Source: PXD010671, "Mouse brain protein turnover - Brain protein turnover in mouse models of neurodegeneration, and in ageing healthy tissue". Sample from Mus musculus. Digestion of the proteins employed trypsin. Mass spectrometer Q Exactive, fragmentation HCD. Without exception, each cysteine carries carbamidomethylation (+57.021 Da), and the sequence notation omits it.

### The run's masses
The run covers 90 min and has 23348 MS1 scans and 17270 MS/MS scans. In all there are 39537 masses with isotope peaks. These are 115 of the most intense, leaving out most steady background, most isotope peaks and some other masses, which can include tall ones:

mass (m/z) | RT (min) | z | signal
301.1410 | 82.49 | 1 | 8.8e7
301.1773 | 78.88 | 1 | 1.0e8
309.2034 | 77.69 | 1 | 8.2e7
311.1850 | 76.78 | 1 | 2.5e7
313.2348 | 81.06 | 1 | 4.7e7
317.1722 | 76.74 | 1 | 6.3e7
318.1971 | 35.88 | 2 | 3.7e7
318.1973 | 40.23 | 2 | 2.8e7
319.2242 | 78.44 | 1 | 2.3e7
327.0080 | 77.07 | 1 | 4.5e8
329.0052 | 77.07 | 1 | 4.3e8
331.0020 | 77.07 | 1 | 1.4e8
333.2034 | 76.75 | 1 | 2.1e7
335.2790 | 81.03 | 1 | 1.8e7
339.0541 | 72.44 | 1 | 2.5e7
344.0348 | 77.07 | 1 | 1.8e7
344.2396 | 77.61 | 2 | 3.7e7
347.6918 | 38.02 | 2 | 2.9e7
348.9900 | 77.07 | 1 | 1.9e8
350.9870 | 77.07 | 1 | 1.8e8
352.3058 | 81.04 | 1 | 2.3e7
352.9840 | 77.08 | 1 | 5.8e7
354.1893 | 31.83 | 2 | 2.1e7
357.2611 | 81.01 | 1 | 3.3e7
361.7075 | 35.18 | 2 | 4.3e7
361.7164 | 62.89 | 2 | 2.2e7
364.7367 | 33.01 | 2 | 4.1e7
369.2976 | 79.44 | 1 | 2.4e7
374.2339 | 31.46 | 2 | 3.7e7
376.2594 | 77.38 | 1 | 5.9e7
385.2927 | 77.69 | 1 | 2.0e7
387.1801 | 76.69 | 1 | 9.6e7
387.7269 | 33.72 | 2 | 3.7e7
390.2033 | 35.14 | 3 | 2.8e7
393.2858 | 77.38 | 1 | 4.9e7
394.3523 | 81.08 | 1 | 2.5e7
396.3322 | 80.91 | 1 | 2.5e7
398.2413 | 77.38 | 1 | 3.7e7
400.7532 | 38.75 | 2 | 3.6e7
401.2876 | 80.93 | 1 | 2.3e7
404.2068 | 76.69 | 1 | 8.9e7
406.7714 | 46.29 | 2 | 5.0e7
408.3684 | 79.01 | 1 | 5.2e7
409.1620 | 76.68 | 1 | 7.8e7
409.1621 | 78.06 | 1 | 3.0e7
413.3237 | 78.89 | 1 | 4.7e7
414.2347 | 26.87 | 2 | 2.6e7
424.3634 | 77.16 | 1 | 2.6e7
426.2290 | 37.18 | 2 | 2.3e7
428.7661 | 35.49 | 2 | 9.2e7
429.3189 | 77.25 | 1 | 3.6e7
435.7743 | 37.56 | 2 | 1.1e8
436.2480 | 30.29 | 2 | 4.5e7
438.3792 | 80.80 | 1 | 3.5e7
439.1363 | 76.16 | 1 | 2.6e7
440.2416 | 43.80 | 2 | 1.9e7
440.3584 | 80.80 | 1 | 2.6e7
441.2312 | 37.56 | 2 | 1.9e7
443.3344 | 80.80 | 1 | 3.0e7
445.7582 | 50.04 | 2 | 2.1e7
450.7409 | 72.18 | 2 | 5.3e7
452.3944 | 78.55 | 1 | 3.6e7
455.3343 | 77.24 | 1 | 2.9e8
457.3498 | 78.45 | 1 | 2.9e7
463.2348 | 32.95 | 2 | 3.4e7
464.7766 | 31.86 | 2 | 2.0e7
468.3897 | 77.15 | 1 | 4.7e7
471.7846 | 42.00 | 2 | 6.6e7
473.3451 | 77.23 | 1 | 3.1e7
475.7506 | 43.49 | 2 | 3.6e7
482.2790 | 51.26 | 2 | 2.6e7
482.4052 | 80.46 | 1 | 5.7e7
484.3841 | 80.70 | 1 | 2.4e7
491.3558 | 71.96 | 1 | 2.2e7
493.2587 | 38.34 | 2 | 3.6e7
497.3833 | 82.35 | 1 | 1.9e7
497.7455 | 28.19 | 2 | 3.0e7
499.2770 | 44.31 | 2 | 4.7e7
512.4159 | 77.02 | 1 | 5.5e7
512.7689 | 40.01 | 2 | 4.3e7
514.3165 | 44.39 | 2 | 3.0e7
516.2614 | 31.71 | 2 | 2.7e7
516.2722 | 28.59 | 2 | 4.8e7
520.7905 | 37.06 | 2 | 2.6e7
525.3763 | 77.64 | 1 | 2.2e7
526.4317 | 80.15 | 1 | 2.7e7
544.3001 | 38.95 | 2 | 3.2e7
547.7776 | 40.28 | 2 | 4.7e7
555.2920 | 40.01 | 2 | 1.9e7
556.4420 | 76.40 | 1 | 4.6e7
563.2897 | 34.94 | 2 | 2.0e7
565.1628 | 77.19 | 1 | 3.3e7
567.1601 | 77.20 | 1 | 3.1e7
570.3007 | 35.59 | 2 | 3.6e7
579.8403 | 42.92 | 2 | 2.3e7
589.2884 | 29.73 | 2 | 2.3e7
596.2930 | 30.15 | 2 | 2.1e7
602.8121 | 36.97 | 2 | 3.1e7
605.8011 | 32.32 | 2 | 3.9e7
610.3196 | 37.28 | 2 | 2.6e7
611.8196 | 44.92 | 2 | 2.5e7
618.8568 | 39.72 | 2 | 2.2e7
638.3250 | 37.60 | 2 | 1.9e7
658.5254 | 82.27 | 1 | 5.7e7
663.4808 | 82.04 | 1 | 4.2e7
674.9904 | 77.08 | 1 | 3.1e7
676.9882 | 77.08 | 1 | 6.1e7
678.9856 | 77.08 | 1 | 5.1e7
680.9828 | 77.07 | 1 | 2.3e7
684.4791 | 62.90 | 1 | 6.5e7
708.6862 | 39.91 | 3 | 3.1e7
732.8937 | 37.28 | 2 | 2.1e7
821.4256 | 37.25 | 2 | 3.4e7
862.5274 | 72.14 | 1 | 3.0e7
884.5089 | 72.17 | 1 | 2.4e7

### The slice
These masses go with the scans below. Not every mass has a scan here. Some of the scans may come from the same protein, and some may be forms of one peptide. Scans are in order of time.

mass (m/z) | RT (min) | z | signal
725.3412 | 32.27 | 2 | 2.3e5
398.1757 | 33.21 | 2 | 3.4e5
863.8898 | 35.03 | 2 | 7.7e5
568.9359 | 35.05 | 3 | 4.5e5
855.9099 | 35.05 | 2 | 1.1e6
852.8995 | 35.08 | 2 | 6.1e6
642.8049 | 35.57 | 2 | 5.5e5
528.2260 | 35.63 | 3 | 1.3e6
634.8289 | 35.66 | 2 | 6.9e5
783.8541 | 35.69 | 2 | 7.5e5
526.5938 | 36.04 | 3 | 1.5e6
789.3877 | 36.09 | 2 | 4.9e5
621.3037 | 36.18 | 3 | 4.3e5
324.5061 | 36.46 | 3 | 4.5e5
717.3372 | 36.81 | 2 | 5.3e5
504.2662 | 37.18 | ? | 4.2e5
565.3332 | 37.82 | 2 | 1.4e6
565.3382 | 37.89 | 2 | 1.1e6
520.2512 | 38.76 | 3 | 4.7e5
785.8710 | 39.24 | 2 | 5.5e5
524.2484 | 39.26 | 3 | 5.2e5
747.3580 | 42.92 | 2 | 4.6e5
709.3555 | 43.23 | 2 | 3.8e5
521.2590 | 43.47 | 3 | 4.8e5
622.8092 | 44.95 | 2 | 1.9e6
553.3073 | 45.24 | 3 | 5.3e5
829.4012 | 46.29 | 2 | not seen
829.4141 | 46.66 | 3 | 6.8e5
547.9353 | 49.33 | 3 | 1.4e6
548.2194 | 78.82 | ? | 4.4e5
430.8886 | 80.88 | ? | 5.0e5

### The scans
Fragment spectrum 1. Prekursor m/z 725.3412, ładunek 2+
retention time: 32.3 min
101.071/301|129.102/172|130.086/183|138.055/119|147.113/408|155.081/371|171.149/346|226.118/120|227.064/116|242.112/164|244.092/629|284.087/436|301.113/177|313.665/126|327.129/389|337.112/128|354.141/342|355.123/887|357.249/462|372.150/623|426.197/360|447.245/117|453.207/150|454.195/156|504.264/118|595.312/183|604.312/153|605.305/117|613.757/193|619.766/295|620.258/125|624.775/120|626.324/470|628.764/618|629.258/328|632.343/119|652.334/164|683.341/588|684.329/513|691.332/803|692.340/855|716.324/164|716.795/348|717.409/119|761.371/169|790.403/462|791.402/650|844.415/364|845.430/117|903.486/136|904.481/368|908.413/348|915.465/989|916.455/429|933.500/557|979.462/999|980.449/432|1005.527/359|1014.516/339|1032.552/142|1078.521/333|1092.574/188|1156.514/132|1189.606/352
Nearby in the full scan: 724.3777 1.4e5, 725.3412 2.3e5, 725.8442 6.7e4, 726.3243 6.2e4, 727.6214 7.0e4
Peak identities: 147.11 [y1 +K] | 357.25 [y3 +PL] | 632.34 [y5 +M[Oxidation]Q] | 908.41 [y7 +M[Oxidation]E] | 979.46 [y8 +A] | 1078.52 [y9 +V] | 244.09 [b2 +QD] | 301.11 [b3 +G] | 372.15 [b4 +A] | 129.10 [y1-H2O] | 130.09 [y1-NH3] | 915.47 [y8-CH4SO] | 227.06 [b2-NH3] | 284.09 [b3-NH3] | 354.14 [b4-H2O] | 355.12 [b4-NH3] | 453.21 [b5-H2O] | 454.20 [b5-NH3] | 101.07 [a1] | 716.32 [precursor-H2O++]
Peptide call: QDGAVAM[Oxidation]EM[Oxidation]QPLK (0.99)
Source protein: Calcium-transporting ATPase (Atp2b3, A2ALL9)

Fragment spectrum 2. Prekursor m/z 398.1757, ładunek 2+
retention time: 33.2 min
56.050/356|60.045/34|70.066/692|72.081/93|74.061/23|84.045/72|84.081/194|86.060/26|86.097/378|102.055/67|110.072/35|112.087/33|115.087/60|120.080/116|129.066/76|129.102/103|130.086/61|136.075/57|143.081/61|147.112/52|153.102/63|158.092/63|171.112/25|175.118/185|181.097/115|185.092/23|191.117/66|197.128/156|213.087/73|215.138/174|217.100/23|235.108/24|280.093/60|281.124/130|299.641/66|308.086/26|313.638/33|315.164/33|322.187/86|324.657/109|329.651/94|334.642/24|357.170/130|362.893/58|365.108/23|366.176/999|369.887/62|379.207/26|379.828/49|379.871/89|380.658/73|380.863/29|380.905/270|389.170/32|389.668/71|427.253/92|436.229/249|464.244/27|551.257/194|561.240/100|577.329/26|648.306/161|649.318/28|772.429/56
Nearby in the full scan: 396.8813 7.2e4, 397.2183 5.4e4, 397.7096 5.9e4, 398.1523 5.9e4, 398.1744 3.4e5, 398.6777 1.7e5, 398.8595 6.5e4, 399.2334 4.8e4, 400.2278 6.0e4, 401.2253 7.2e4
Peak identities: 175.12 [y1 +R] | 322.19 [y2 +F] | 379.21 [y3 +G] | 436.23 [y4 +G] | 551.26 [y5 +D] | 648.31 [y6 +P] | 324.66 [y6++] | 158.09 [y1-NH3] | 181.10 [b2-CH4SO] | 217.10 [a2] | 366.18 [precursor-CH4SO++] | 389.17 [precursor-H2O++] | 70.07 [immonium P] | 112.09 [immonium R-NH3] | 120.08 [immonium F]
Peptide call: M[Oxidation]PDGGFR (0.99)
Source protein: Calcium-transporting ATPase (Atp2b3, A2ALL9)

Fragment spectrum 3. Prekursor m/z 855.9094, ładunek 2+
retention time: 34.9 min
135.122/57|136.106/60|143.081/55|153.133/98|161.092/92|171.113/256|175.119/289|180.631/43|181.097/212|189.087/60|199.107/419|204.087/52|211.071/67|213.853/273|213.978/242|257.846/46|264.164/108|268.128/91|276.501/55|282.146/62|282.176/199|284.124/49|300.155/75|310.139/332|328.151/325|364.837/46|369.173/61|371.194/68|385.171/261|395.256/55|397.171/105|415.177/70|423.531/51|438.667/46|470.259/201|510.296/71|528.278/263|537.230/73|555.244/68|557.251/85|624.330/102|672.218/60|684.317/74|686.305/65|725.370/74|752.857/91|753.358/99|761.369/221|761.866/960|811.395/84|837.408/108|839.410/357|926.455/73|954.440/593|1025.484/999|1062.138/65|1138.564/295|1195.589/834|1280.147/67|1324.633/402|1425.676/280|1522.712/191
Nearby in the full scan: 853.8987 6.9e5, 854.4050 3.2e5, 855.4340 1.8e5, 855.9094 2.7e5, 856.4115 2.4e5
Peak identities: 153.13 [y1 +K[Label:13C(6)]] | 282.18 [y2 +E] | 395.26 [y3 +L] | 510.30 [y4 +D] | 624.33 [y5 +N] | 725.37 [y6 +T] | 839.41 [y7 +N] | 954.44 [y8 +D] | 1025.48 [y9 +A] | 1138.56 [y10 +L] | 1195.59 [y11 +G] | 1324.63 [y12 +E] | 1425.68 [y13 +T] | 1522.71 [y14 +P] | 761.87 [y14++] | 189.09 [b2 +TS] | 135.12 [y1-H2O] | 136.11 [y1-NH3] | 264.16 [y2-H2O] | 752.86 [y14-H2O++] | 753.36 [y14-NH3++] | 268.13 [b3-H2O] | 369.17 [b4-H2O] | 555.24 [b6-H2O] | 161.09 [a2] | 171.11 [int GL] | 181.10 [int PT-H2O] | 199.11 [int PT] | 282.15 [int EGL-H2O] | 300.16 [int EGL] | 310.14 [int PTE-H2O] | 328.15 [int PTE] | 371.19 [int EGLA] | 385.17 [int PTEG]
Peptide call: TSPTEGLADNTNDLEK[Label:13C(6)] (0.99)
Source protein: Calcium-transporting ATPase (Atp2b3, A2ALL9)

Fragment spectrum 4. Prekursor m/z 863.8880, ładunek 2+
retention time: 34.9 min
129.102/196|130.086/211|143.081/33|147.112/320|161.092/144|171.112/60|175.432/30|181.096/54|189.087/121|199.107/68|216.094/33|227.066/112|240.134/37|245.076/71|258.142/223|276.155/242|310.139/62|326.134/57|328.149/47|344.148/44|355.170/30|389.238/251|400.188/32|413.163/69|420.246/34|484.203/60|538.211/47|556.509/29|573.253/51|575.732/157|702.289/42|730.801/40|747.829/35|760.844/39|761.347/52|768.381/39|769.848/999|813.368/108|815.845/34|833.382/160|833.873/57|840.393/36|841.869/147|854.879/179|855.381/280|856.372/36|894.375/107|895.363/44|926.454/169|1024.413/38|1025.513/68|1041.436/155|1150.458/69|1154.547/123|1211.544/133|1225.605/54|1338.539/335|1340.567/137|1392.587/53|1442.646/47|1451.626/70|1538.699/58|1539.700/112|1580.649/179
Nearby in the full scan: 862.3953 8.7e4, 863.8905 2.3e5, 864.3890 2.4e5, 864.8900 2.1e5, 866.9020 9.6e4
Against scan 3, the neutral mass is about 15.96 Da heavier. Shared peaks include that scan's b2. Shifted by that mass, divided by the ion's charge: scan 3's y7 to 855.38, y9 to 1041.44, y11 to 1211.54, y14 to 1538.70, y14++ to 769.85.
Peak identities: 147.11 [y1 +K] | 276.16 [y2 +E] | 389.24 [y3 +L] | 855.38 [y7] | 1041.44 [y9 +AD] | 1211.54 [y11 +GL] | 1538.70 [y14 +PTE] | 769.85 [y14++] | 813.37 [y15++ +S] | 189.09 [b2 +TS] | 573.25 [b6] | 1338.54 [b13] | 1451.63 [b14 +L] | 1580.65 [b15 +E] | 129.10 [y1-H2O] | 130.09 [y1-NH3] | 1024.41 [y9-NH3] | 760.84 [y14-H2O++] | 761.35 [y14-NH3++] | 161.09 [a2] | 258.14 [a3] | 854.88 [precursor-H2O++] | 171.11 [int GL] | 181.10 [int PT-H2O] | 199.11 [int PT] | 310.14 [int PTE-H2O] | 328.15 [int PTE]
Peptide call: TSPTEGLADNTNDLEK, carrying a sodium ion in place of a proton (+21.982 Da) at an undetermined site (0.90)
Source protein: Calcium-transporting ATPase (Atp2b3, A2ALL9)

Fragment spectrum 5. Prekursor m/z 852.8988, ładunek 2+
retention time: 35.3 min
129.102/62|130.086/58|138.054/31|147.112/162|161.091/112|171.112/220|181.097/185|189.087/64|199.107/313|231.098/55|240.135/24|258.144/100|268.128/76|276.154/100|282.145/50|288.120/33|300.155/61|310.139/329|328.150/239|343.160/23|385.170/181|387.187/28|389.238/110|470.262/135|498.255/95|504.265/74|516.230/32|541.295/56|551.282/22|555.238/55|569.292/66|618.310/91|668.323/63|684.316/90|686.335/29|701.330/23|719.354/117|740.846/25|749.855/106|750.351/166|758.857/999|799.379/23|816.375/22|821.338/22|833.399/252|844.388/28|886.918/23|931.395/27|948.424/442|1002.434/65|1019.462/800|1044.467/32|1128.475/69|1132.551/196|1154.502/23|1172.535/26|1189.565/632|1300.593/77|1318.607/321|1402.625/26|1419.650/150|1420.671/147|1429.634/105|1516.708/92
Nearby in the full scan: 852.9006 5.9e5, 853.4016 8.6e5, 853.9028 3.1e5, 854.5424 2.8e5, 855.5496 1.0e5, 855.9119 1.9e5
Relative to scan 3, this peptide measures about 6.02 Da lighter. The peaks in common include that scan's b2. Moved by the same mass: scan 3's y1 to 147.11, y2 to 276.15, y3 to 389.24, y4 to 504.27, y5 to 618.31.
Peak identities: 147.11 [y1 +K] | 276.15 [y2 +E] | 389.24 [y3 +L] | 504.27 [y4 +D] | 618.31 [y5 +N] | 719.35 [y6 +T] | 833.40 [y7 +N] | 948.42 [y8 +D] | 1019.46 [y9 +A] | 1132.55 [y10 +L] | 1189.57 [y11 +G] | 1318.61 [y12 +E] | 1419.65 [y13 +T] | 1516.71 [y14 +P] | 758.86 [y14++] | 189.09 [b2 +TS] | 387.19 [b4 +PT] | 516.23 [b5 +E] | 686.34 [b7 +GL] | 1429.63 [b14] | 129.10 [y1-H2O] | 130.09 [y1-NH3] | 816.38 [y7-NH3] | 931.40 [y8-NH3] | 1002.43 [y9-NH3] | 1172.54 [y11-NH3] | 1300.59 [y12-H2O] | 1402.63 [y13-NH3] | 701.33 [y13-H2O++] | 749.86 [y14-H2O++] | 750.35 [y14-NH3++] | 268.13 [b3-H2O] | 555.24 [b6-H2O] | 668.32 [b7-H2O] | 161.09 [a2] | 258.14 [a3] | 844.39 [precursor-NH3++] | 171.11 [int GL] | 181.10 [int PT-H2O] | 199.11 [int PT] | 231.10 [int TE] | 282.15 [int EGL-H2O] | 288.12 [int TEG] | 300.16 [int EGL] | 310.14 [int PTE-H2O] | 328.15 [int PTE] | 343.16 [int NDL] | 385.17 [int PTEG] | 498.26 [int PTEGL] | 569.29 [int PTEGLA]
Peptide call: TSPTEGLADNTNDLEK (0.99)
Source protein: Calcium-transporting ATPase (Atp2b3, A2ALL9)

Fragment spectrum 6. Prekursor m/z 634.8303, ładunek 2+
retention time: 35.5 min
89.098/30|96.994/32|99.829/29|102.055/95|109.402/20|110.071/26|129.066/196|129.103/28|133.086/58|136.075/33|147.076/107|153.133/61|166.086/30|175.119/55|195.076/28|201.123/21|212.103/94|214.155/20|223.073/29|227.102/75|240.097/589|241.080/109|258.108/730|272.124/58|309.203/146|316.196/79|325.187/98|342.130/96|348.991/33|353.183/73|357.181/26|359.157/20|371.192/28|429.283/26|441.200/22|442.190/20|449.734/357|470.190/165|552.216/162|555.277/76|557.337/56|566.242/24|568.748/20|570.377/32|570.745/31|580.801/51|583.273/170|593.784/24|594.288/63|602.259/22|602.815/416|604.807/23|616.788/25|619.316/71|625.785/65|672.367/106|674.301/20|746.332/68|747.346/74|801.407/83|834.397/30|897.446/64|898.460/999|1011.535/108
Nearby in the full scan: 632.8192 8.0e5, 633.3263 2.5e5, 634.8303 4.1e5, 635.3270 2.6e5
Peak identities: 153.13 [y1 +K[Label:13C(6)]] | 316.20 [y2 +Y] | 429.28 [y3 +L] | 557.34 [y4 +Q] | 672.37 [y5 +D] | 801.41 [y6 +E] | 898.46 [y7 +P] | 449.73 [y7++] | 1011.54 [y8 +I] | 258.11 [b2 +EQ] | 371.19 [b3 +I] | 240.10 [b2-H2O] | 241.08 [b2-NH3] | 353.18 [b3-H2O] | 102.06 [a1] | 227.10 [int PE] | 342.13 [int PED] | 470.19 [int PEDQ] | 583.27 [int PEDQL] | 746.33 [int PEDQLY] | 136.08 [immonium Y]
Peptide call: EQIPEDQLYK[Label:13C(6)] (0.99)
Source protein: Calcium-transporting ATPase (Atp2b3, A2ALL9)

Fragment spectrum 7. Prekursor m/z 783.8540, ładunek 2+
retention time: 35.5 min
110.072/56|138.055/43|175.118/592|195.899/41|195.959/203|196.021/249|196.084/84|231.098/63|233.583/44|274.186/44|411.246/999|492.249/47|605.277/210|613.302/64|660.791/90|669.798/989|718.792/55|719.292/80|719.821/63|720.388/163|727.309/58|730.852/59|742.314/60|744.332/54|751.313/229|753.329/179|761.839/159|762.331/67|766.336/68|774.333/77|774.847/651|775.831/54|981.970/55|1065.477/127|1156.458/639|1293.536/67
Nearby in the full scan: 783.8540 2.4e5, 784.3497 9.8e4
Peak identities: none
Peptide call: unidentified

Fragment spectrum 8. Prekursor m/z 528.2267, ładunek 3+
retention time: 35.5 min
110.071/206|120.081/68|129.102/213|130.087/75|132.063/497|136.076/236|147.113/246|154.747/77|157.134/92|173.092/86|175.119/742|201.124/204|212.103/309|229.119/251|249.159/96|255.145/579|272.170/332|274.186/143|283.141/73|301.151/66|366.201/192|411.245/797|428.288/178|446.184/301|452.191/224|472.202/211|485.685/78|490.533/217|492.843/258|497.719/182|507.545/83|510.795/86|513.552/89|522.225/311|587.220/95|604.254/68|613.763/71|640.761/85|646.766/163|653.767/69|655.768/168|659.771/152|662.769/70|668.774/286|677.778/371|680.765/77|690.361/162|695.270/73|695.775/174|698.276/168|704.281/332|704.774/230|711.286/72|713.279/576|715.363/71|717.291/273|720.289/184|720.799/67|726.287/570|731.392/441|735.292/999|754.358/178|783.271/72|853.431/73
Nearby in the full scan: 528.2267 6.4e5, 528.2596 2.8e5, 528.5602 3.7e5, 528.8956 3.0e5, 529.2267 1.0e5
Peak identities: 175.12 [y1 +R] | 274.19 [y2 +V] | 411.25 [y3 +H] | 677.78 [y12++] | 452.19 [y12+++] | 735.29 [y13++ +D] | 490.53 [y13+++] | 229.12 [b2 +ID] | 704.77 [b13++] | 604.25 [y11-H2O++] | 668.77 [y12-H2O++] | 726.29 [y13-H2O++] | 695.78 [b13-H2O++] | 201.12 [a2] | 522.23 [precursor-H2O+++] | 110.07 [immonium H]
Peptide call: IDESSLTGESDHVR and a calcium ion in place of two protons (+37.947 Da), position not fixed by the fragments (0.25); or something else (0.75)
Source protein: Calcium-transporting ATPase (Atp2b3, A2ALL9), if the peptide is right

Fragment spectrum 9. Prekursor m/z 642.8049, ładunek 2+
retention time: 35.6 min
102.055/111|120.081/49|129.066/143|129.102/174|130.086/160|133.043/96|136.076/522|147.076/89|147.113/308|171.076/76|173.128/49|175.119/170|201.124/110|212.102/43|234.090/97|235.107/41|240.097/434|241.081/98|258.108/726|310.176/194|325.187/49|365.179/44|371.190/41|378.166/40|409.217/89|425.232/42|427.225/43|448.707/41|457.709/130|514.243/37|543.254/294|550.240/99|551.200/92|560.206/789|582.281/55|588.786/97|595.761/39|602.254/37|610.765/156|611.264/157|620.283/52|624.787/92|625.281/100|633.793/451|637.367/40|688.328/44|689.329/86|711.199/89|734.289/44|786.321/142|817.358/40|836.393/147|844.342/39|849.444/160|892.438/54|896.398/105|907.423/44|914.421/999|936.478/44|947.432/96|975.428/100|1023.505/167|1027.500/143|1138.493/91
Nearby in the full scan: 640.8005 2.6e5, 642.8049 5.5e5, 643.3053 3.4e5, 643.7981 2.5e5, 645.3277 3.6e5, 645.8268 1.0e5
Compared with scan 6, the neutral mass is about 15.95 Da heavier. Shared peaks include scan 6's b2 and b3. Moved by the same mass, divided by the ion's charge: scan 6's y5 to 688.33, y6 to 817.36, y7 to 914.42, y7++ to 457.71, y8 to 1027.50.
Peak identities: 147.11 [y1 +K] | 310.18 [y2 +Y] | 688.33 [y5 +D[Cation:Na]QL] | 817.36 [y6 +E] | 914.42 [y7 +P] | 457.71 [y7++] | 1027.50 [y8 +I] | 258.11 [b2 +EQ] | 371.19 [b3 +I] | 734.29 [b6 +PED[Cation:Na]] | 975.43 [b8 +QL] | 1138.49 [b9 +Y] | 129.10 [y1-H2O] | 130.09 [y1-NH3] | 896.40 [y7-H2O] | 448.71 [y7-H2O++] | 240.10 [b2-H2O] | 241.08 [b2-NH3] | 844.34 [b7-H2O] | 102.06 [a1] | 947.43 [a8] | 633.79 [precursor-H2O++] | 136.08 [immonium Y]
Peptide call: EQIPEDQLYK with a sodium ion in place of a proton (+21.982 Da) (unlocalised) (0.90)
Source protein: Calcium-transporting ATPase (Atp2b3, A2ALL9)

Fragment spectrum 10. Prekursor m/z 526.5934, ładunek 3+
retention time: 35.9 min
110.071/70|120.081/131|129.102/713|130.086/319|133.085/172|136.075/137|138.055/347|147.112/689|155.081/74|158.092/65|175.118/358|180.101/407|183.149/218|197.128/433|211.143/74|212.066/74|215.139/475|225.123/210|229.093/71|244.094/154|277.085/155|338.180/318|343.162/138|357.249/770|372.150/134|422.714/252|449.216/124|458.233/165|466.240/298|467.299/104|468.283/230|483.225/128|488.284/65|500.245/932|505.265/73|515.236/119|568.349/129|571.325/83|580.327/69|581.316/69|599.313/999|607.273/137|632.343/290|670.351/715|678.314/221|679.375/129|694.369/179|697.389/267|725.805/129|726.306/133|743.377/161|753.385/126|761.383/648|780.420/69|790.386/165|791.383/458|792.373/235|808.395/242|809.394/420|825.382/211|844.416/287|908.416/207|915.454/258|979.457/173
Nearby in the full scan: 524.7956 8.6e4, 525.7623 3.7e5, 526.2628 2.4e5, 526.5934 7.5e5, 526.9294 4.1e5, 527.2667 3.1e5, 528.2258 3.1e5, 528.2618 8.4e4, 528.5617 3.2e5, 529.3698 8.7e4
Compared with scan 1, this peptide measures about 128.09 Da heavier. Recurring here: that scan's y1, y3, y5, y7 and y8. Shifted by that mass: scan 1's b4 to 500.25 (b5 here).
Peak identities: 147.11 [y1 +K] | 357.25 [y3 +PL] | 632.34 [y5 +M[Oxidation]Q] | 761.38 [y6 +E] | 908.42 [y7 +M[Oxidation]] | 979.46 [y8 +A] | 500.25 [b5] | 599.31 [b6 +V] | 670.35 [b7 +A] | 129.10 [y1-H2O] | 130.09 [y1-NH3] | 467.30 [y4-H2O] | 468.28 [y4-NH3] | 697.39 [y6-CH4SO] | 743.38 [y6-H2O] | 844.42 [y7-CH4SO] | 915.45 [y8-CH4SO] | 120.08 [b2-H2O++] | 753.39 [b8-CH4SO] | 244.09 [int DGA] | 343.16 [int DGAV] | 372.15 [int QDGA]
Peptide call: KQDGAVAM[Oxidation]EM[Oxidation]QPLK (0.99)
Source protein: Calcium-transporting ATPase (Atp2b3, A2ALL9)

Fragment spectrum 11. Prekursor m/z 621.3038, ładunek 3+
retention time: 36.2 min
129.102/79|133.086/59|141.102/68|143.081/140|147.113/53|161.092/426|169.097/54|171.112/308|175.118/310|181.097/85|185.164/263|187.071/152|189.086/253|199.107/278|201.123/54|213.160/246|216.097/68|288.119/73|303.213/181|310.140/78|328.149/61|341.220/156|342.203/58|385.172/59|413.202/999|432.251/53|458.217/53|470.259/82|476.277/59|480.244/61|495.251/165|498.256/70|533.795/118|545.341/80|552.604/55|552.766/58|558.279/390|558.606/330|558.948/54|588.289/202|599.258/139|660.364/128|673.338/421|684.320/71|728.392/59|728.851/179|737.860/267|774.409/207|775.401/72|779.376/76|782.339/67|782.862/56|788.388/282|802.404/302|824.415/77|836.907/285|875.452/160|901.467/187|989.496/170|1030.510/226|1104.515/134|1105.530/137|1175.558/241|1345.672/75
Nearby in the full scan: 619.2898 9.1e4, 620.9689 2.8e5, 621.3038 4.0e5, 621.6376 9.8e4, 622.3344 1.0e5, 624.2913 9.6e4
Peak identities: 175.12 [y1 +R] | 303.21 [y2 +K] | 432.25 [y3 +E] | 545.34 [y4 +L] | 660.36 [y5 +D] | 774.41 [y6 +N] | 875.45 [y7 +T] | 989.50 [y8 +N] | 495.25 [y8++] | 1104.52 [y9 +D] | 552.77 [y9++] | 1175.56 [y10 +A] | 588.29 [y10++] | 1345.67 [y12 +GL] | 673.34 [y12++] | 737.86 [y13++ +E] | 788.39 [y14++ +T] | 836.91 [y15++ +P] | 189.09 [b2 +TS] | 728.85 [y13-H2O++] | 779.38 [y14-H2O++] | 161.09 [a2] | 171.11 [int GL] | 181.10 [int PT-H2O] | 187.07 [int EG] | 199.11 [int PT] | 216.10 [int NT] | 288.12 [int TEG] | 310.14 [int PTE-H2O] | 328.15 [int PTE] | 385.17 [int PTEG] | 498.26 [int PTEGL]
Peptide call: TSPTEGLADNTNDLEKR at M+1 (0.99)
Source protein: Calcium-transporting ATPase (Atp2b3, A2ALL9)

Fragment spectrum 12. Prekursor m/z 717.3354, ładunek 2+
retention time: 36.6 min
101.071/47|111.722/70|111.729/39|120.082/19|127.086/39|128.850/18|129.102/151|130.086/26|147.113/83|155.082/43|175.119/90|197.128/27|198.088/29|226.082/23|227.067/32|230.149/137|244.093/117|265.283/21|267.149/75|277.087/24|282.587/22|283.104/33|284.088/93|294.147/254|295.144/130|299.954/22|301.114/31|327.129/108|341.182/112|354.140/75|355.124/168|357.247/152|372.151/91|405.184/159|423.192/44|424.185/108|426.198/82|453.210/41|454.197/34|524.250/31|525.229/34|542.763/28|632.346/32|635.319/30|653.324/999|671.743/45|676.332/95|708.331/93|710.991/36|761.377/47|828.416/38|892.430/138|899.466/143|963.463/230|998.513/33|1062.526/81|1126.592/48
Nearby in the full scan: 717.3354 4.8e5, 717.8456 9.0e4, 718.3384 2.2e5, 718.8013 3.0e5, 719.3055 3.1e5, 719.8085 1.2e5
Relative to scan 1, this peptide measures about 16.01 Da lighter. Recurring here: scan 1's b2, b3, b4, y1, y3 and y5. Shifted by that mass: that scan's y8 to 963.46, y9 to 1062.53.
Peak identities: 147.11 [y1 +K] | 357.25 [y3 +PL] | 632.35 [y5 +M[Oxidation]Q] | 761.38 [y6 +E] | 892.43 [y7 +M] | 963.46 [y8 +A] | 1062.53 [y9 +V] | 653.32 [y12++ +DGA] | 244.09 [b2 +QD] | 301.11 [b3 +G] | 372.15 [b4 +A] | 129.10 [y1-H2O] | 130.09 [y1-NH3] | 899.47 [y8-CH4SO] | 1126.59 [y11-CH4SO] | 226.08 [b2-H2O] | 227.07 [b2-NH3] | 283.10 [b3-H2O] | 284.09 [b3-NH3] | 354.14 [b4-H2O] | 355.12 [b4-NH3] | 453.21 [b5-H2O] | 454.20 [b5-NH3] | 524.25 [b6-H2O] | 525.23 [b6-NH3] | 101.07 [a1] | 708.33 [precursor-H2O++] | 277.09 [int EM[Oxidation]]
Peptide call: QDGAVAMEM[Oxidation]QPLK (0.90)
Source protein: Calcium-transporting ATPase (Atp2b3, A2ALL9)

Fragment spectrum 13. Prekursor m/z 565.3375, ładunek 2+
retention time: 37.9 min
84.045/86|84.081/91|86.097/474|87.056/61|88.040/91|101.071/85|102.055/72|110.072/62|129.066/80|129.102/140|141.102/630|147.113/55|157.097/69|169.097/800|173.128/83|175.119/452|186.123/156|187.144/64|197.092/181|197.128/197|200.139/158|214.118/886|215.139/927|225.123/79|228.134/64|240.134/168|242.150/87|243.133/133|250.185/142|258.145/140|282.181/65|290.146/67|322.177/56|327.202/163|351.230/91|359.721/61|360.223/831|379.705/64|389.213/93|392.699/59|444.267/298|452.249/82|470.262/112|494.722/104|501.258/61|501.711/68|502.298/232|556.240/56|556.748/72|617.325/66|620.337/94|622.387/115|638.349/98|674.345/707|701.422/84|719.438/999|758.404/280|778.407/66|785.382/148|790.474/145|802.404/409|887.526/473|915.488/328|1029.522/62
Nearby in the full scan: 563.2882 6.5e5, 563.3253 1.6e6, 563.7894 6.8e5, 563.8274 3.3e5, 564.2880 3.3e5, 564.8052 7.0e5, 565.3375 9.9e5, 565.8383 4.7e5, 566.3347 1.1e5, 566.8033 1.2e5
Peak identities: 250.19 [y2 +PK[Label:13C(6)]] | 351.23 [y3 +T] | 622.39 [y6 +SAL] | 719.44 [y7 +P] | 360.22 [y7++] | 790.47 [y8 +A] | 887.53 [y9 +P] | 444.27 [y9++] | 243.13 [b2 +EI] | 701.42 [y7-H2O] | 225.12 [b2-H2O] | 322.18 [b3-H2O] | 102.06 [a1] | 215.14 [a2] | 282.18 [int IPA] | 470.26 [int PSALT] | 84.05 [immonium E-H2O] | 86.10 [immonium L/I]
Peptide call: EIPAPSALTPK[Label:13C(6)] (0.90)
Source protein: Calcium-transporting ATPase (Atp2b3, A2ALL9)

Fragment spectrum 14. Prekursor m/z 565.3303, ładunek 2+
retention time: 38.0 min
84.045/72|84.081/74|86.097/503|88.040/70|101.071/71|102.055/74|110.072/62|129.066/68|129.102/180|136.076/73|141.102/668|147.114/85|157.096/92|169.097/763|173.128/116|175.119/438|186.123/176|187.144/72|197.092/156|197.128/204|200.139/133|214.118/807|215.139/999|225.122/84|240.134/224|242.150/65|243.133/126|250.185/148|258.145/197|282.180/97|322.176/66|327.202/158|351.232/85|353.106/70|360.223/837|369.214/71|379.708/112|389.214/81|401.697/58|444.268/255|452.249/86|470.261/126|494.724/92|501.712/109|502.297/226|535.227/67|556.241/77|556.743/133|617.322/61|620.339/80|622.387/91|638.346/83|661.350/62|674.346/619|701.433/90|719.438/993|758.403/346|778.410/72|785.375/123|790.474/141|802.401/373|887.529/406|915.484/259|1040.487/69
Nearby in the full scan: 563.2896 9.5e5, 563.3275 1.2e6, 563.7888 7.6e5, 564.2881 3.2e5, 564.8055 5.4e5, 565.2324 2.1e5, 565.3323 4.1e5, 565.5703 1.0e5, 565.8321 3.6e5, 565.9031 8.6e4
Same precursor as scan 13 and at about the same time. Recurring here: that scan's y2, y3, y6, y7, y7++, y8, y9 and y9++.
Peak identities: 250.19 [y2 +PK[Label:13C(6)]] | 351.23 [y3 +T] | 622.39 [y6 +SAL] | 719.44 [y7 +P] | 360.22 [y7++] | 790.47 [y8 +A] | 887.53 [y9 +P] | 444.27 [y9++] | 243.13 [b2 +EI] | 701.43 [y7-H2O] | 225.12 [b2-H2O] | 322.18 [b3-H2O] | 102.06 [a1] | 215.14 [a2] | 282.18 [int IPA] | 369.21 [int PSAL] | 470.26 [int PSALT] | 84.05 [immonium E-H2O] | 86.10 [immonium L/I]
Peptide call: EIPAPSALTPK[Label:13C(6)] (0.99)
Source protein: Calcium-transporting ATPase (Atp2b3, A2ALL9)

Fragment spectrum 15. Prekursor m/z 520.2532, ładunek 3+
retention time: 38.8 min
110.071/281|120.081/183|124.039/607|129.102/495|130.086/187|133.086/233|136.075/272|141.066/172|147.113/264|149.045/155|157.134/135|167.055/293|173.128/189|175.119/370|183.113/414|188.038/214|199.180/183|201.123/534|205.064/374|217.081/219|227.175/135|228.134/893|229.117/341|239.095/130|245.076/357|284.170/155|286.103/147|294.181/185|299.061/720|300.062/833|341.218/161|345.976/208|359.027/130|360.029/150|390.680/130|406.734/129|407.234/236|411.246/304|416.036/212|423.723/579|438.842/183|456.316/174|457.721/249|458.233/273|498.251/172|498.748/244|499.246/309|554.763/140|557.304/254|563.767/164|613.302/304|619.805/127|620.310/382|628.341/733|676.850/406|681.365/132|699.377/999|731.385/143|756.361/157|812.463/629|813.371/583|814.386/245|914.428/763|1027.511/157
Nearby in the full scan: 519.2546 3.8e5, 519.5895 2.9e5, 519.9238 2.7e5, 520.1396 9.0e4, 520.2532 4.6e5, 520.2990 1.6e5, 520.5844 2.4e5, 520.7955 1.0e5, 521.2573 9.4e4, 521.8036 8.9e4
Peak identities: 175.12 [y1 +R] | 411.25 [y3 +HV] | 613.30 [y5 +SD] | 756.36 [y6 +E[Methyl]] | 813.37 [y7 +G] | 914.43 [y8 +T] | 457.72 [y8++] | 1027.51 [y9 +L] | 229.12 [b2 +ID] | 201.12 [a2] | 110.07 [immonium H]
Peptide call: IDESSLTGE[Methyl]SDHVR (0.90)
Source protein: Calcium-transporting ATPase (Atp2b3, A2ALL9)

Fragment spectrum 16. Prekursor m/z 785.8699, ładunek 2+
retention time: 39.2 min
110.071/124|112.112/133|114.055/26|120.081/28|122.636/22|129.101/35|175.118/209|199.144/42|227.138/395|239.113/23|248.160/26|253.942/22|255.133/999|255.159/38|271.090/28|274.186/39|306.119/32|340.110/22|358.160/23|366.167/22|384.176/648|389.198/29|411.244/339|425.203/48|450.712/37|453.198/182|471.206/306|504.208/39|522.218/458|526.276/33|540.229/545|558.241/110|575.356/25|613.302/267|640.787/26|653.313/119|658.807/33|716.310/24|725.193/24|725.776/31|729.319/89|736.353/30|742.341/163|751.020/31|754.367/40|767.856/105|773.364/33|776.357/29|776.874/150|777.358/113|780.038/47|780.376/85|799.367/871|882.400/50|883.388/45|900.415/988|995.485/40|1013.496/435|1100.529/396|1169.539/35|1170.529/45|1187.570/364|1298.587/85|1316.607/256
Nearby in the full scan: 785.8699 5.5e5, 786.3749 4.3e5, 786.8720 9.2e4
Compared with scan 15, the neutral mass is about 11.99 Da heavier. Shared peaks include scan 15's y1, y3 and y5.
Peak identities: 175.12 [y1 +R] | 274.19 [y2 +V] | 411.24 [y3 +H] | 526.28 [y4 +D] | 613.30 [y5 +S] | 742.34 [y6 +E] | 799.37 [y7 +G] | 900.42 [y8 +T] | 450.71 [y8++] | 1013.50 [y9 +L] | 1100.53 [y10 +S] | 1187.57 [y11 +S] | 1316.61 [y12 +E] | 658.81 [y12++] | 716.31 [y13++ +D] | 255.13 [b2 +[Delta:H(2)C(2)]-ID] | 384.18 [b3 +E] | 471.21 [b4 +S] | 558.24 [b5 +S] | 882.40 [y8-H2O] | 883.39 [y8-NH3] | 995.49 [y9-H2O] | 1169.54 [y11-H2O] | 1170.53 [y11-NH3] | 1298.59 [y12-H2O] | 366.17 [b3-H2O] | 453.20 [b4-H2O] | 540.23 [b5-H2O] | 653.31 [b6-H2O] | 754.37 [b7-H2O] | 112.11 [a1] | 227.14 [a2] | 776.87 [precursor-H2O++] | 777.36 [precursor-NH3++] | 110.07 [immonium H]
Peptide call: [Delta:H(2)C(2)]-IDESSLTGESDHVR (0.90)
Source protein: Calcium-transporting ATPase (Atp2b3, A2ALL9)

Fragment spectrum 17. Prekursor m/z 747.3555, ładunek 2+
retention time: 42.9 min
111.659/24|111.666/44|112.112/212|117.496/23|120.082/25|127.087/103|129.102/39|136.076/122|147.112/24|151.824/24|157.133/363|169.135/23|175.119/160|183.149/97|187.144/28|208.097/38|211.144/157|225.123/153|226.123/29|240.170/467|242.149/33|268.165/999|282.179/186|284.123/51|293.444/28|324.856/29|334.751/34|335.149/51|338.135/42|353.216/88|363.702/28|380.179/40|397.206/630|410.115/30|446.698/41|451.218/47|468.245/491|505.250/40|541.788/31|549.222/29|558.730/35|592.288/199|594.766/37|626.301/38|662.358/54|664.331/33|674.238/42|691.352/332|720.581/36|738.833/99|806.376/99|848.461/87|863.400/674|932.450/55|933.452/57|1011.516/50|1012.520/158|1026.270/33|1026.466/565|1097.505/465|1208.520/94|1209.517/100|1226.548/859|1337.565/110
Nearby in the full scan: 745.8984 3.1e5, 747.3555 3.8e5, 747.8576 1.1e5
Peak identities: 175.12 [y1 +R] | 335.15 [y2 +C] | 505.25 [y4 +GL] | 592.29 [y5 +S] | 691.35 [y6 +V] | 806.38 [y7 +D] | 863.40 [y8 +G] | 1026.47 [y9 +Y] | 1097.51 [y10 +A] | 1226.55 [y11 +E] | 268.17 [b2 +[Delta:H(2)C(2)]-IQ] | 397.21 [b3 +E] | 468.25 [b4 +A] | 1208.52 [y11-H2O] | 1209.52 [y11-NH3] | 1337.57 [y12-NH3] | 380.18 [b3-NH3] | 451.22 [b4-NH3] | 112.11 [a1] | 240.17 [a2] | 738.83 [precursor-NH3++] | 136.08 [immonium Y]
Peptide call: [Delta:H(2)C(2)]-IQEAYGDVSGLCR (0.85); or something else (0.15)
Source protein: Calcium-transporting ATPase (Atp2b3, A2ALL9)

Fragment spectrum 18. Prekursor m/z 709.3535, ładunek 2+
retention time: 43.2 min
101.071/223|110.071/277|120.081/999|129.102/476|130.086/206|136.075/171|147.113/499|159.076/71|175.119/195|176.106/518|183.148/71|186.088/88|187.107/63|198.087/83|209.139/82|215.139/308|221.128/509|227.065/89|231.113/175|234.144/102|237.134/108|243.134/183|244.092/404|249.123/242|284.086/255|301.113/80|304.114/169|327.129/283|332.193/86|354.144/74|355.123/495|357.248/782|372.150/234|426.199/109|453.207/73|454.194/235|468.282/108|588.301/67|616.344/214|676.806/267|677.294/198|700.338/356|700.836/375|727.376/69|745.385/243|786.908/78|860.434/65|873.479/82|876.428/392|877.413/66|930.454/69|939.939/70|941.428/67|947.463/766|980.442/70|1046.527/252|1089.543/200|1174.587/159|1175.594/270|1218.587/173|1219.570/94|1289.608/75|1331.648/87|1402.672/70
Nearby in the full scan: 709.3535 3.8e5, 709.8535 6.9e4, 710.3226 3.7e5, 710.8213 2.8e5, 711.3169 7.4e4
Against scan 12, the neutral mass is about 15.96 Da lighter. The peaks in common include scan 12's b2, b3, b4, y1 and y3.
Peak identities: 147.11 [y1 +K] | 357.25 [y3 +PL] | 616.34 [y5 +MQ] | 745.39 [y6 +E] | 876.43 [y7 +M] | 947.46 [y8 +A] | 1046.53 [y9 +V] | 1174.59 [y11 +GA] | 1289.61 [y12 +D] | 244.09 [b2 +QD] | 301.11 [b3 +G] | 372.15 [b4 +A] | 129.10 [y1-H2O] | 130.09 [y1-NH3] | 468.28 [y4-NH3] | 727.38 [y6-H2O] | 227.07 [b2-NH3] | 284.09 [b3-NH3] | 354.14 [b4-H2O] | 355.12 [b4-NH3] | 453.21 [b5-H2O] | 454.19 [b5-NH3] | 101.07 [a1] | 700.34 [precursor-H2O++] | 700.84 [precursor-NH3++]
Peptide call: QDGAVAMEMQPLK (0.90)
Source protein: Calcium-transporting ATPase (Atp2b3, A2ALL9)

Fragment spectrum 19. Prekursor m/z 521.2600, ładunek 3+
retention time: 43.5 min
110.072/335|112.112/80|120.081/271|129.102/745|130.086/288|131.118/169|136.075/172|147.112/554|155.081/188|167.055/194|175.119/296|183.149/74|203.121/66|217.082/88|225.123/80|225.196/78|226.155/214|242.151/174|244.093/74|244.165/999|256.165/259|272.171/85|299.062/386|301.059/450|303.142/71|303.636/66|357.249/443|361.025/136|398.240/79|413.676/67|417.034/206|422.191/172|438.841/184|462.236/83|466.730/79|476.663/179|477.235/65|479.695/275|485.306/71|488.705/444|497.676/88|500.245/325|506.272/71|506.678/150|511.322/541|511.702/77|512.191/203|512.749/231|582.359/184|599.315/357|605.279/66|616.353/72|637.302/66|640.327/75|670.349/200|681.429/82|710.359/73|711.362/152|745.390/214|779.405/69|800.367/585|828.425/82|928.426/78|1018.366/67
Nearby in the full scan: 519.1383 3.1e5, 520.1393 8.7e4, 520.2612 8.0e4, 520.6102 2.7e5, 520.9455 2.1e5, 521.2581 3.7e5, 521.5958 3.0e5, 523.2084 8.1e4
Relative to scan 10, the neutral mass is about 16.00 Da lighter. The peaks in common include scan 10's b5, b6, b7, y1 and y3. Moved by the same mass: scan 10's y5 to 616.35, y6 to 745.39.
Peak identities: 147.11 [y1 +K] | 357.25 [y3 +PL] | 485.31 [y4 +Q] | 616.35 [y5 +M] | 745.39 [y6 +E] | 500.25 [b5] | 599.32 [b6 +V] | 670.35 [b7 +A] | 129.10 [y1-H2O] | 130.09 [y1-NH3] | 828.43 [y7-CH4SO] | 120.08 [b2-H2O++] | 242.15 [int AVA] | 244.09 [int DGA]
Peptide call: KQDGAVAM[Oxidation]EMQPLK (0.95)
Source protein: Calcium-transporting ATPase (Atp2b3, A2ALL9)

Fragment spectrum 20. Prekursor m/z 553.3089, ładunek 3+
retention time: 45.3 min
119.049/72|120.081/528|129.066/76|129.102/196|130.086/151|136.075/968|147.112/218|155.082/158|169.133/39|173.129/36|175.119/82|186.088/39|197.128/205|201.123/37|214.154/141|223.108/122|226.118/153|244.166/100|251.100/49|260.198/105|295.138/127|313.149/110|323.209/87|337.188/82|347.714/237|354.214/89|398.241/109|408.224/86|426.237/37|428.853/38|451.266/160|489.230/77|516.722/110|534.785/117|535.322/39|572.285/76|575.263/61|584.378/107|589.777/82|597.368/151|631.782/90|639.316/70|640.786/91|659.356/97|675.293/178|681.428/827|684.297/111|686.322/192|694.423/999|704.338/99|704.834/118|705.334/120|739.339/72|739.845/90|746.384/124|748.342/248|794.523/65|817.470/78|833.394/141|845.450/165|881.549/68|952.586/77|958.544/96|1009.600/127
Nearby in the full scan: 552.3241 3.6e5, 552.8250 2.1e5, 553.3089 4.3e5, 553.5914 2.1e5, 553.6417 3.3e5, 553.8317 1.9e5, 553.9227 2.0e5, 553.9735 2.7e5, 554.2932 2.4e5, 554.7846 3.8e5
Peak identities: 147.11 [y1 +K] | 244.17 [y2 +P] | 597.37 [y5 +PKQ] | 694.42 [y6 +P] | 347.71 [y6++] | 704.34 [b6] | 129.10 [y1-H2O] | 130.09 [y1-NH3] | 354.21 [y3-H2O] | 572.29 [b5-H2O] | 686.32 [b6-H2O] | 833.39 [b7-H2O] | 214.15 [a2] | 186.09 [int GQ] | 226.12 [int QP] | 323.21 [int PPK] | 451.27 [int PPKQ] | 120.08 [immonium F] | 136.08 [immonium Y]
Peptide call: QIYGQNFIPPKQPK (0.90)
Source protein: Calcium-transporting ATPase (Atp2b3, A2ALL9)

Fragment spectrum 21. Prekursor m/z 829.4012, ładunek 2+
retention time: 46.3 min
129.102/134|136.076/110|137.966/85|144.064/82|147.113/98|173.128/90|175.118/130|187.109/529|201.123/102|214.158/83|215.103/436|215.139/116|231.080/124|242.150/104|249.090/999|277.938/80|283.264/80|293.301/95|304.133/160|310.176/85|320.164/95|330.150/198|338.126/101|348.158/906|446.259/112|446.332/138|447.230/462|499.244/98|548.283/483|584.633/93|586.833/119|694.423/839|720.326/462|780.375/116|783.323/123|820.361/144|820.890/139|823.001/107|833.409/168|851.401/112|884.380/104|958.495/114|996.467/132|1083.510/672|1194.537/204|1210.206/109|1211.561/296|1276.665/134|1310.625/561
Peak identities: 147.11 [y1 +K] | 310.18 [y2 +Y] | 548.28 [y4 +TH] | 720.33 [y6 +GD] | 833.41 [y7 +L] | 996.47 [y8 +Y] | 1083.51 [y9 +S] | 1310.63 [y11 +VQ] | 249.09 [b2 +M[Oxidation]T] | 348.16 [b3 +V] | 447.23 [b4 +V] | 1211.56 [b11] | 129.10 [y1-H2O] | 231.08 [b2-H2O] | 330.15 [b3-H2O] | 1194.54 [b11-NH3] | 320.16 [a3] | 820.89 [precursor-NH3++] | 173.13 [int TV-CO] | 201.12 [int TV] | 136.08 [immonium Y]
Peptide call: M[Oxidation]TVVQSYLGDTHYK (0.99)
Source protein: Calcium-transporting ATPase (Atp2b3, A2ALL9)

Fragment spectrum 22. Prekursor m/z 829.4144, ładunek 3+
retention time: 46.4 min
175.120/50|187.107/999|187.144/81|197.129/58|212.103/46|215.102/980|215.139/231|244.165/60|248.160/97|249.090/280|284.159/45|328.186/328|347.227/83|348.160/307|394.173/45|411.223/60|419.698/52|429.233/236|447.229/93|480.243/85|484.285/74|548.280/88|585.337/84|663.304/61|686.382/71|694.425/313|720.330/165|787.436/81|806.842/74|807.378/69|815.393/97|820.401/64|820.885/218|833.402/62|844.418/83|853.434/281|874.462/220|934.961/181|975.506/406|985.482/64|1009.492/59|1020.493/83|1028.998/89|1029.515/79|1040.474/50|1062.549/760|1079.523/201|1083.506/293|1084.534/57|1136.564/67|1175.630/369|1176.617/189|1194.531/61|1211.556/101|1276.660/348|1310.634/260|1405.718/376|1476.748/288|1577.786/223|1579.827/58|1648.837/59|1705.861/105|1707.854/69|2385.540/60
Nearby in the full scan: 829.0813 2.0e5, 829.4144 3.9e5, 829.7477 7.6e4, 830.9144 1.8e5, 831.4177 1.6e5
Peak identities: 248.16 [y2 +TK] | 347.23 [y3 +V] | 484.29 [y4 +H] | 585.34 [y5 +T] | 686.38 [y6 +T] | 787.44 [y7 +T] | 874.46 [y8 +S] | 975.51 [y9 +T] | 1062.55 [y10 +S] | 1175.63 [y11 +L] | 1276.66 [y12 +T] | 1405.72 [y13 +E] | 1476.75 [y14 +A] | 1577.79 [y15 +T] | 1648.84 [y16 +A] | 1705.86 [y17 +G] | 853.43 [y17++] | 934.96 [y18++ +Y] | 985.48 [y19++ +T] | 1029.00 [y20++ +S] | 1079.52 [y21++ +T] | 215.10 [b2 +DV] | 328.19 [b3 +L] | 429.23 [b4 +T] | 1009.49 [b10] | 844.42 [y17-H2O++] | 1020.49 [y20-NH3++] | 1176.62 [y23-H2O++] | 411.22 [b4-H2O] | 187.11 [a2] | 187.14 [int LT-CO] | 197.13 [int LT-H2O] | 215.14 [int LT]
Peptide call: DVLTSTYGATAETLSTSTTTHVTK at M+1 (0.90)
Source protein: Band 4.1-like protein 1 (Epb41l1, Q9Z2H5)
Probably co-isolated: M[Oxidation]TVVQSYLGDTHYK (2+, m/z 829.40): 249.09 [b2] | 348.16 [b3] | 447.23 [b4] | 548.28 [y4] | 663.30 [y5] | 720.33 [y6] | 1083.51 [y9] | 1211.56 [b11] | 1310.63 [y11]

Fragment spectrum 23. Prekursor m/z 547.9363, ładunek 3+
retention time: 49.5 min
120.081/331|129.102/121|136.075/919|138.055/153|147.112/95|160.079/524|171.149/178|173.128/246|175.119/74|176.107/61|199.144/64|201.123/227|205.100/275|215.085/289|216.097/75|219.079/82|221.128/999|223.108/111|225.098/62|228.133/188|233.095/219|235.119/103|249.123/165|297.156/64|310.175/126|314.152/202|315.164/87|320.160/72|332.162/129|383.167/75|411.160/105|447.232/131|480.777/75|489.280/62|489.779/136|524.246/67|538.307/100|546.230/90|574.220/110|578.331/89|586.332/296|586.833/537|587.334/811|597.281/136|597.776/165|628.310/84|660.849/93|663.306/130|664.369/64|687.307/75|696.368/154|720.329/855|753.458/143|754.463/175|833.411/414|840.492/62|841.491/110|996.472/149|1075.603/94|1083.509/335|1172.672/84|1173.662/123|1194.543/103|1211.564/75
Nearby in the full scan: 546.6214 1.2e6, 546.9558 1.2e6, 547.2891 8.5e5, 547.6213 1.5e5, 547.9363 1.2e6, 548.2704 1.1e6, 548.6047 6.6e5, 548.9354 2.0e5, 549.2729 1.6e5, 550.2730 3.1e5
Compared with scan 21, this peptide measures about 16.00 Da lighter. Recurring here: scan 21's y1, y2, y6, y7, y8 and y9. Moved by the same mass: that scan's b2 to 233.10, b3 to 332.16.
Peak identities: 147.11 [y1 +K] | 310.18 [y2 +Y] | 447.23 [y3 +H] | 663.31 [y5 +DT] | 720.33 [y6 +G] | 833.41 [y7 +L] | 996.47 [y8 +Y] | 1083.51 [y9 +S] | 1211.56 [y10 +Q] | 233.10 [b2 +MT] | 332.16 [b3 +V] | 129.10 [y1-H2O] | 1194.54 [y10-NH3] | 597.28 [y10-H2O++] | 597.78 [y10-NH3++] | 215.09 [b2-H2O] | 314.15 [b3-H2O] | 628.31 [b6-H2O] | 205.10 [a2] | 297.16 [int VQS-H2O] | 315.16 [int VQS] | 411.16 [int GDTH] | 136.08 [immonium Y]
Peptide call: MTVVQSYLGDTHYK (0.99)
Source protein: Calcium-transporting ATPase (Atp2b3, A2ALL9)

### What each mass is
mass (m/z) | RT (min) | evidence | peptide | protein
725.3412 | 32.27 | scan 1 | QDGAVAM[Oxidation]EM[Oxidation]QPLK | Atp2b3
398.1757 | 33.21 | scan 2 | M[Oxidation]PDGGFR | Atp2b3
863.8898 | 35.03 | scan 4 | TSPTEGLADNTNDLEK + a sodium ion in place of a proton (+21.982 Da) (site open) | Atp2b3
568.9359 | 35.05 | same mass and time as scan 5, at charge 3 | TSPTEGLADNTNDLEK | Atp2b3
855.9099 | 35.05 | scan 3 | TSPTEGLADNTNDLEK[Label:13C(6)] | Atp2b3
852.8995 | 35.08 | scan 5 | TSPTEGLADNTNDLEK | Atp2b3
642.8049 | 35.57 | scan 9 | EQIPEDQLYK with a sodium ion in place of a proton (+21.982 Da); the site is not settled | Atp2b3
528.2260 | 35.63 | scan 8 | IDESSLTGESDHVR with a calcium ion in place of two protons (+37.947 Da) (unlocalised) (only a guess) | Atp2b3, if the peptide is right
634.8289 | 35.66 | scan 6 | EQIPEDQLYK[Label:13C(6)] | Atp2b3
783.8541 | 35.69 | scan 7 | unknown | -
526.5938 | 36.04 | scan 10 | KQDGAVAM[Oxidation]EM[Oxidation]QPLK | Atp2b3
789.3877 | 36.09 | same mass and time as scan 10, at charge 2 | KQDGAVAM[Oxidation]EM[Oxidation]QPLK | Atp2b3
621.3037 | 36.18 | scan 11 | TSPTEGLADNTNDLEKR at M+1 | Atp2b3
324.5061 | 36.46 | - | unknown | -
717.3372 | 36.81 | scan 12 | QDGAVAMEM[Oxidation]QPLK | Atp2b3
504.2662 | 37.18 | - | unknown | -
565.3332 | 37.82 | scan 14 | EIPAPSALTPK[Label:13C(6)] | Atp2b3
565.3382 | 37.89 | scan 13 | EIPAPSALTPK[Label:13C(6)] | Atp2b3
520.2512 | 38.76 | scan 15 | IDESSLTGE[Methyl]SDHVR | Atp2b3
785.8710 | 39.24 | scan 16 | [Delta:H(2)C(2)]-IDESSLTGESDHVR | Atp2b3
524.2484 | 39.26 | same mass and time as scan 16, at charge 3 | [Delta:H(2)C(2)]-IDESSLTGESDHVR | Atp2b3
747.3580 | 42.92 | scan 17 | [Delta:H(2)C(2)]-IQEAYGDVSGLCR | Atp2b3
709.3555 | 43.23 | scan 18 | QDGAVAMEMQPLK | Atp2b3
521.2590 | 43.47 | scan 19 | KQDGAVAM[Oxidation]EMQPLK | Atp2b3
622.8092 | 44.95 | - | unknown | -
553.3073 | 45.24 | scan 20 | QIYGQNFIPPKQPK | Atp2b3
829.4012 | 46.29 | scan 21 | M[Oxidation]TVVQSYLGDTHYK | Atp2b3
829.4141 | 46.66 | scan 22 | DVLTSTYGATAETLSTSTTTHVTK at M+1 | Epb41l1
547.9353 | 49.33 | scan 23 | MTVVQSYLGDTHYK | Atp2b3
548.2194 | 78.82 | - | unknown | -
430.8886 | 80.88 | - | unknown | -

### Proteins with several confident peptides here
- Scans 1, 2, 3, 4, 5, 6, 9, 10, 11, 12, 13, 14, 15, 16, 17, 18, 19, 20, 21 and 23: 11 peptides of Calcium-transporting ATPase (Atp2b3, A2ALL9). These scans cover residues 49-61, 65-81, 83-96, 239-252, 322-335, 483-507, 563-572 and 589-595 of its 1173 residues. Scan 8 may belong here too.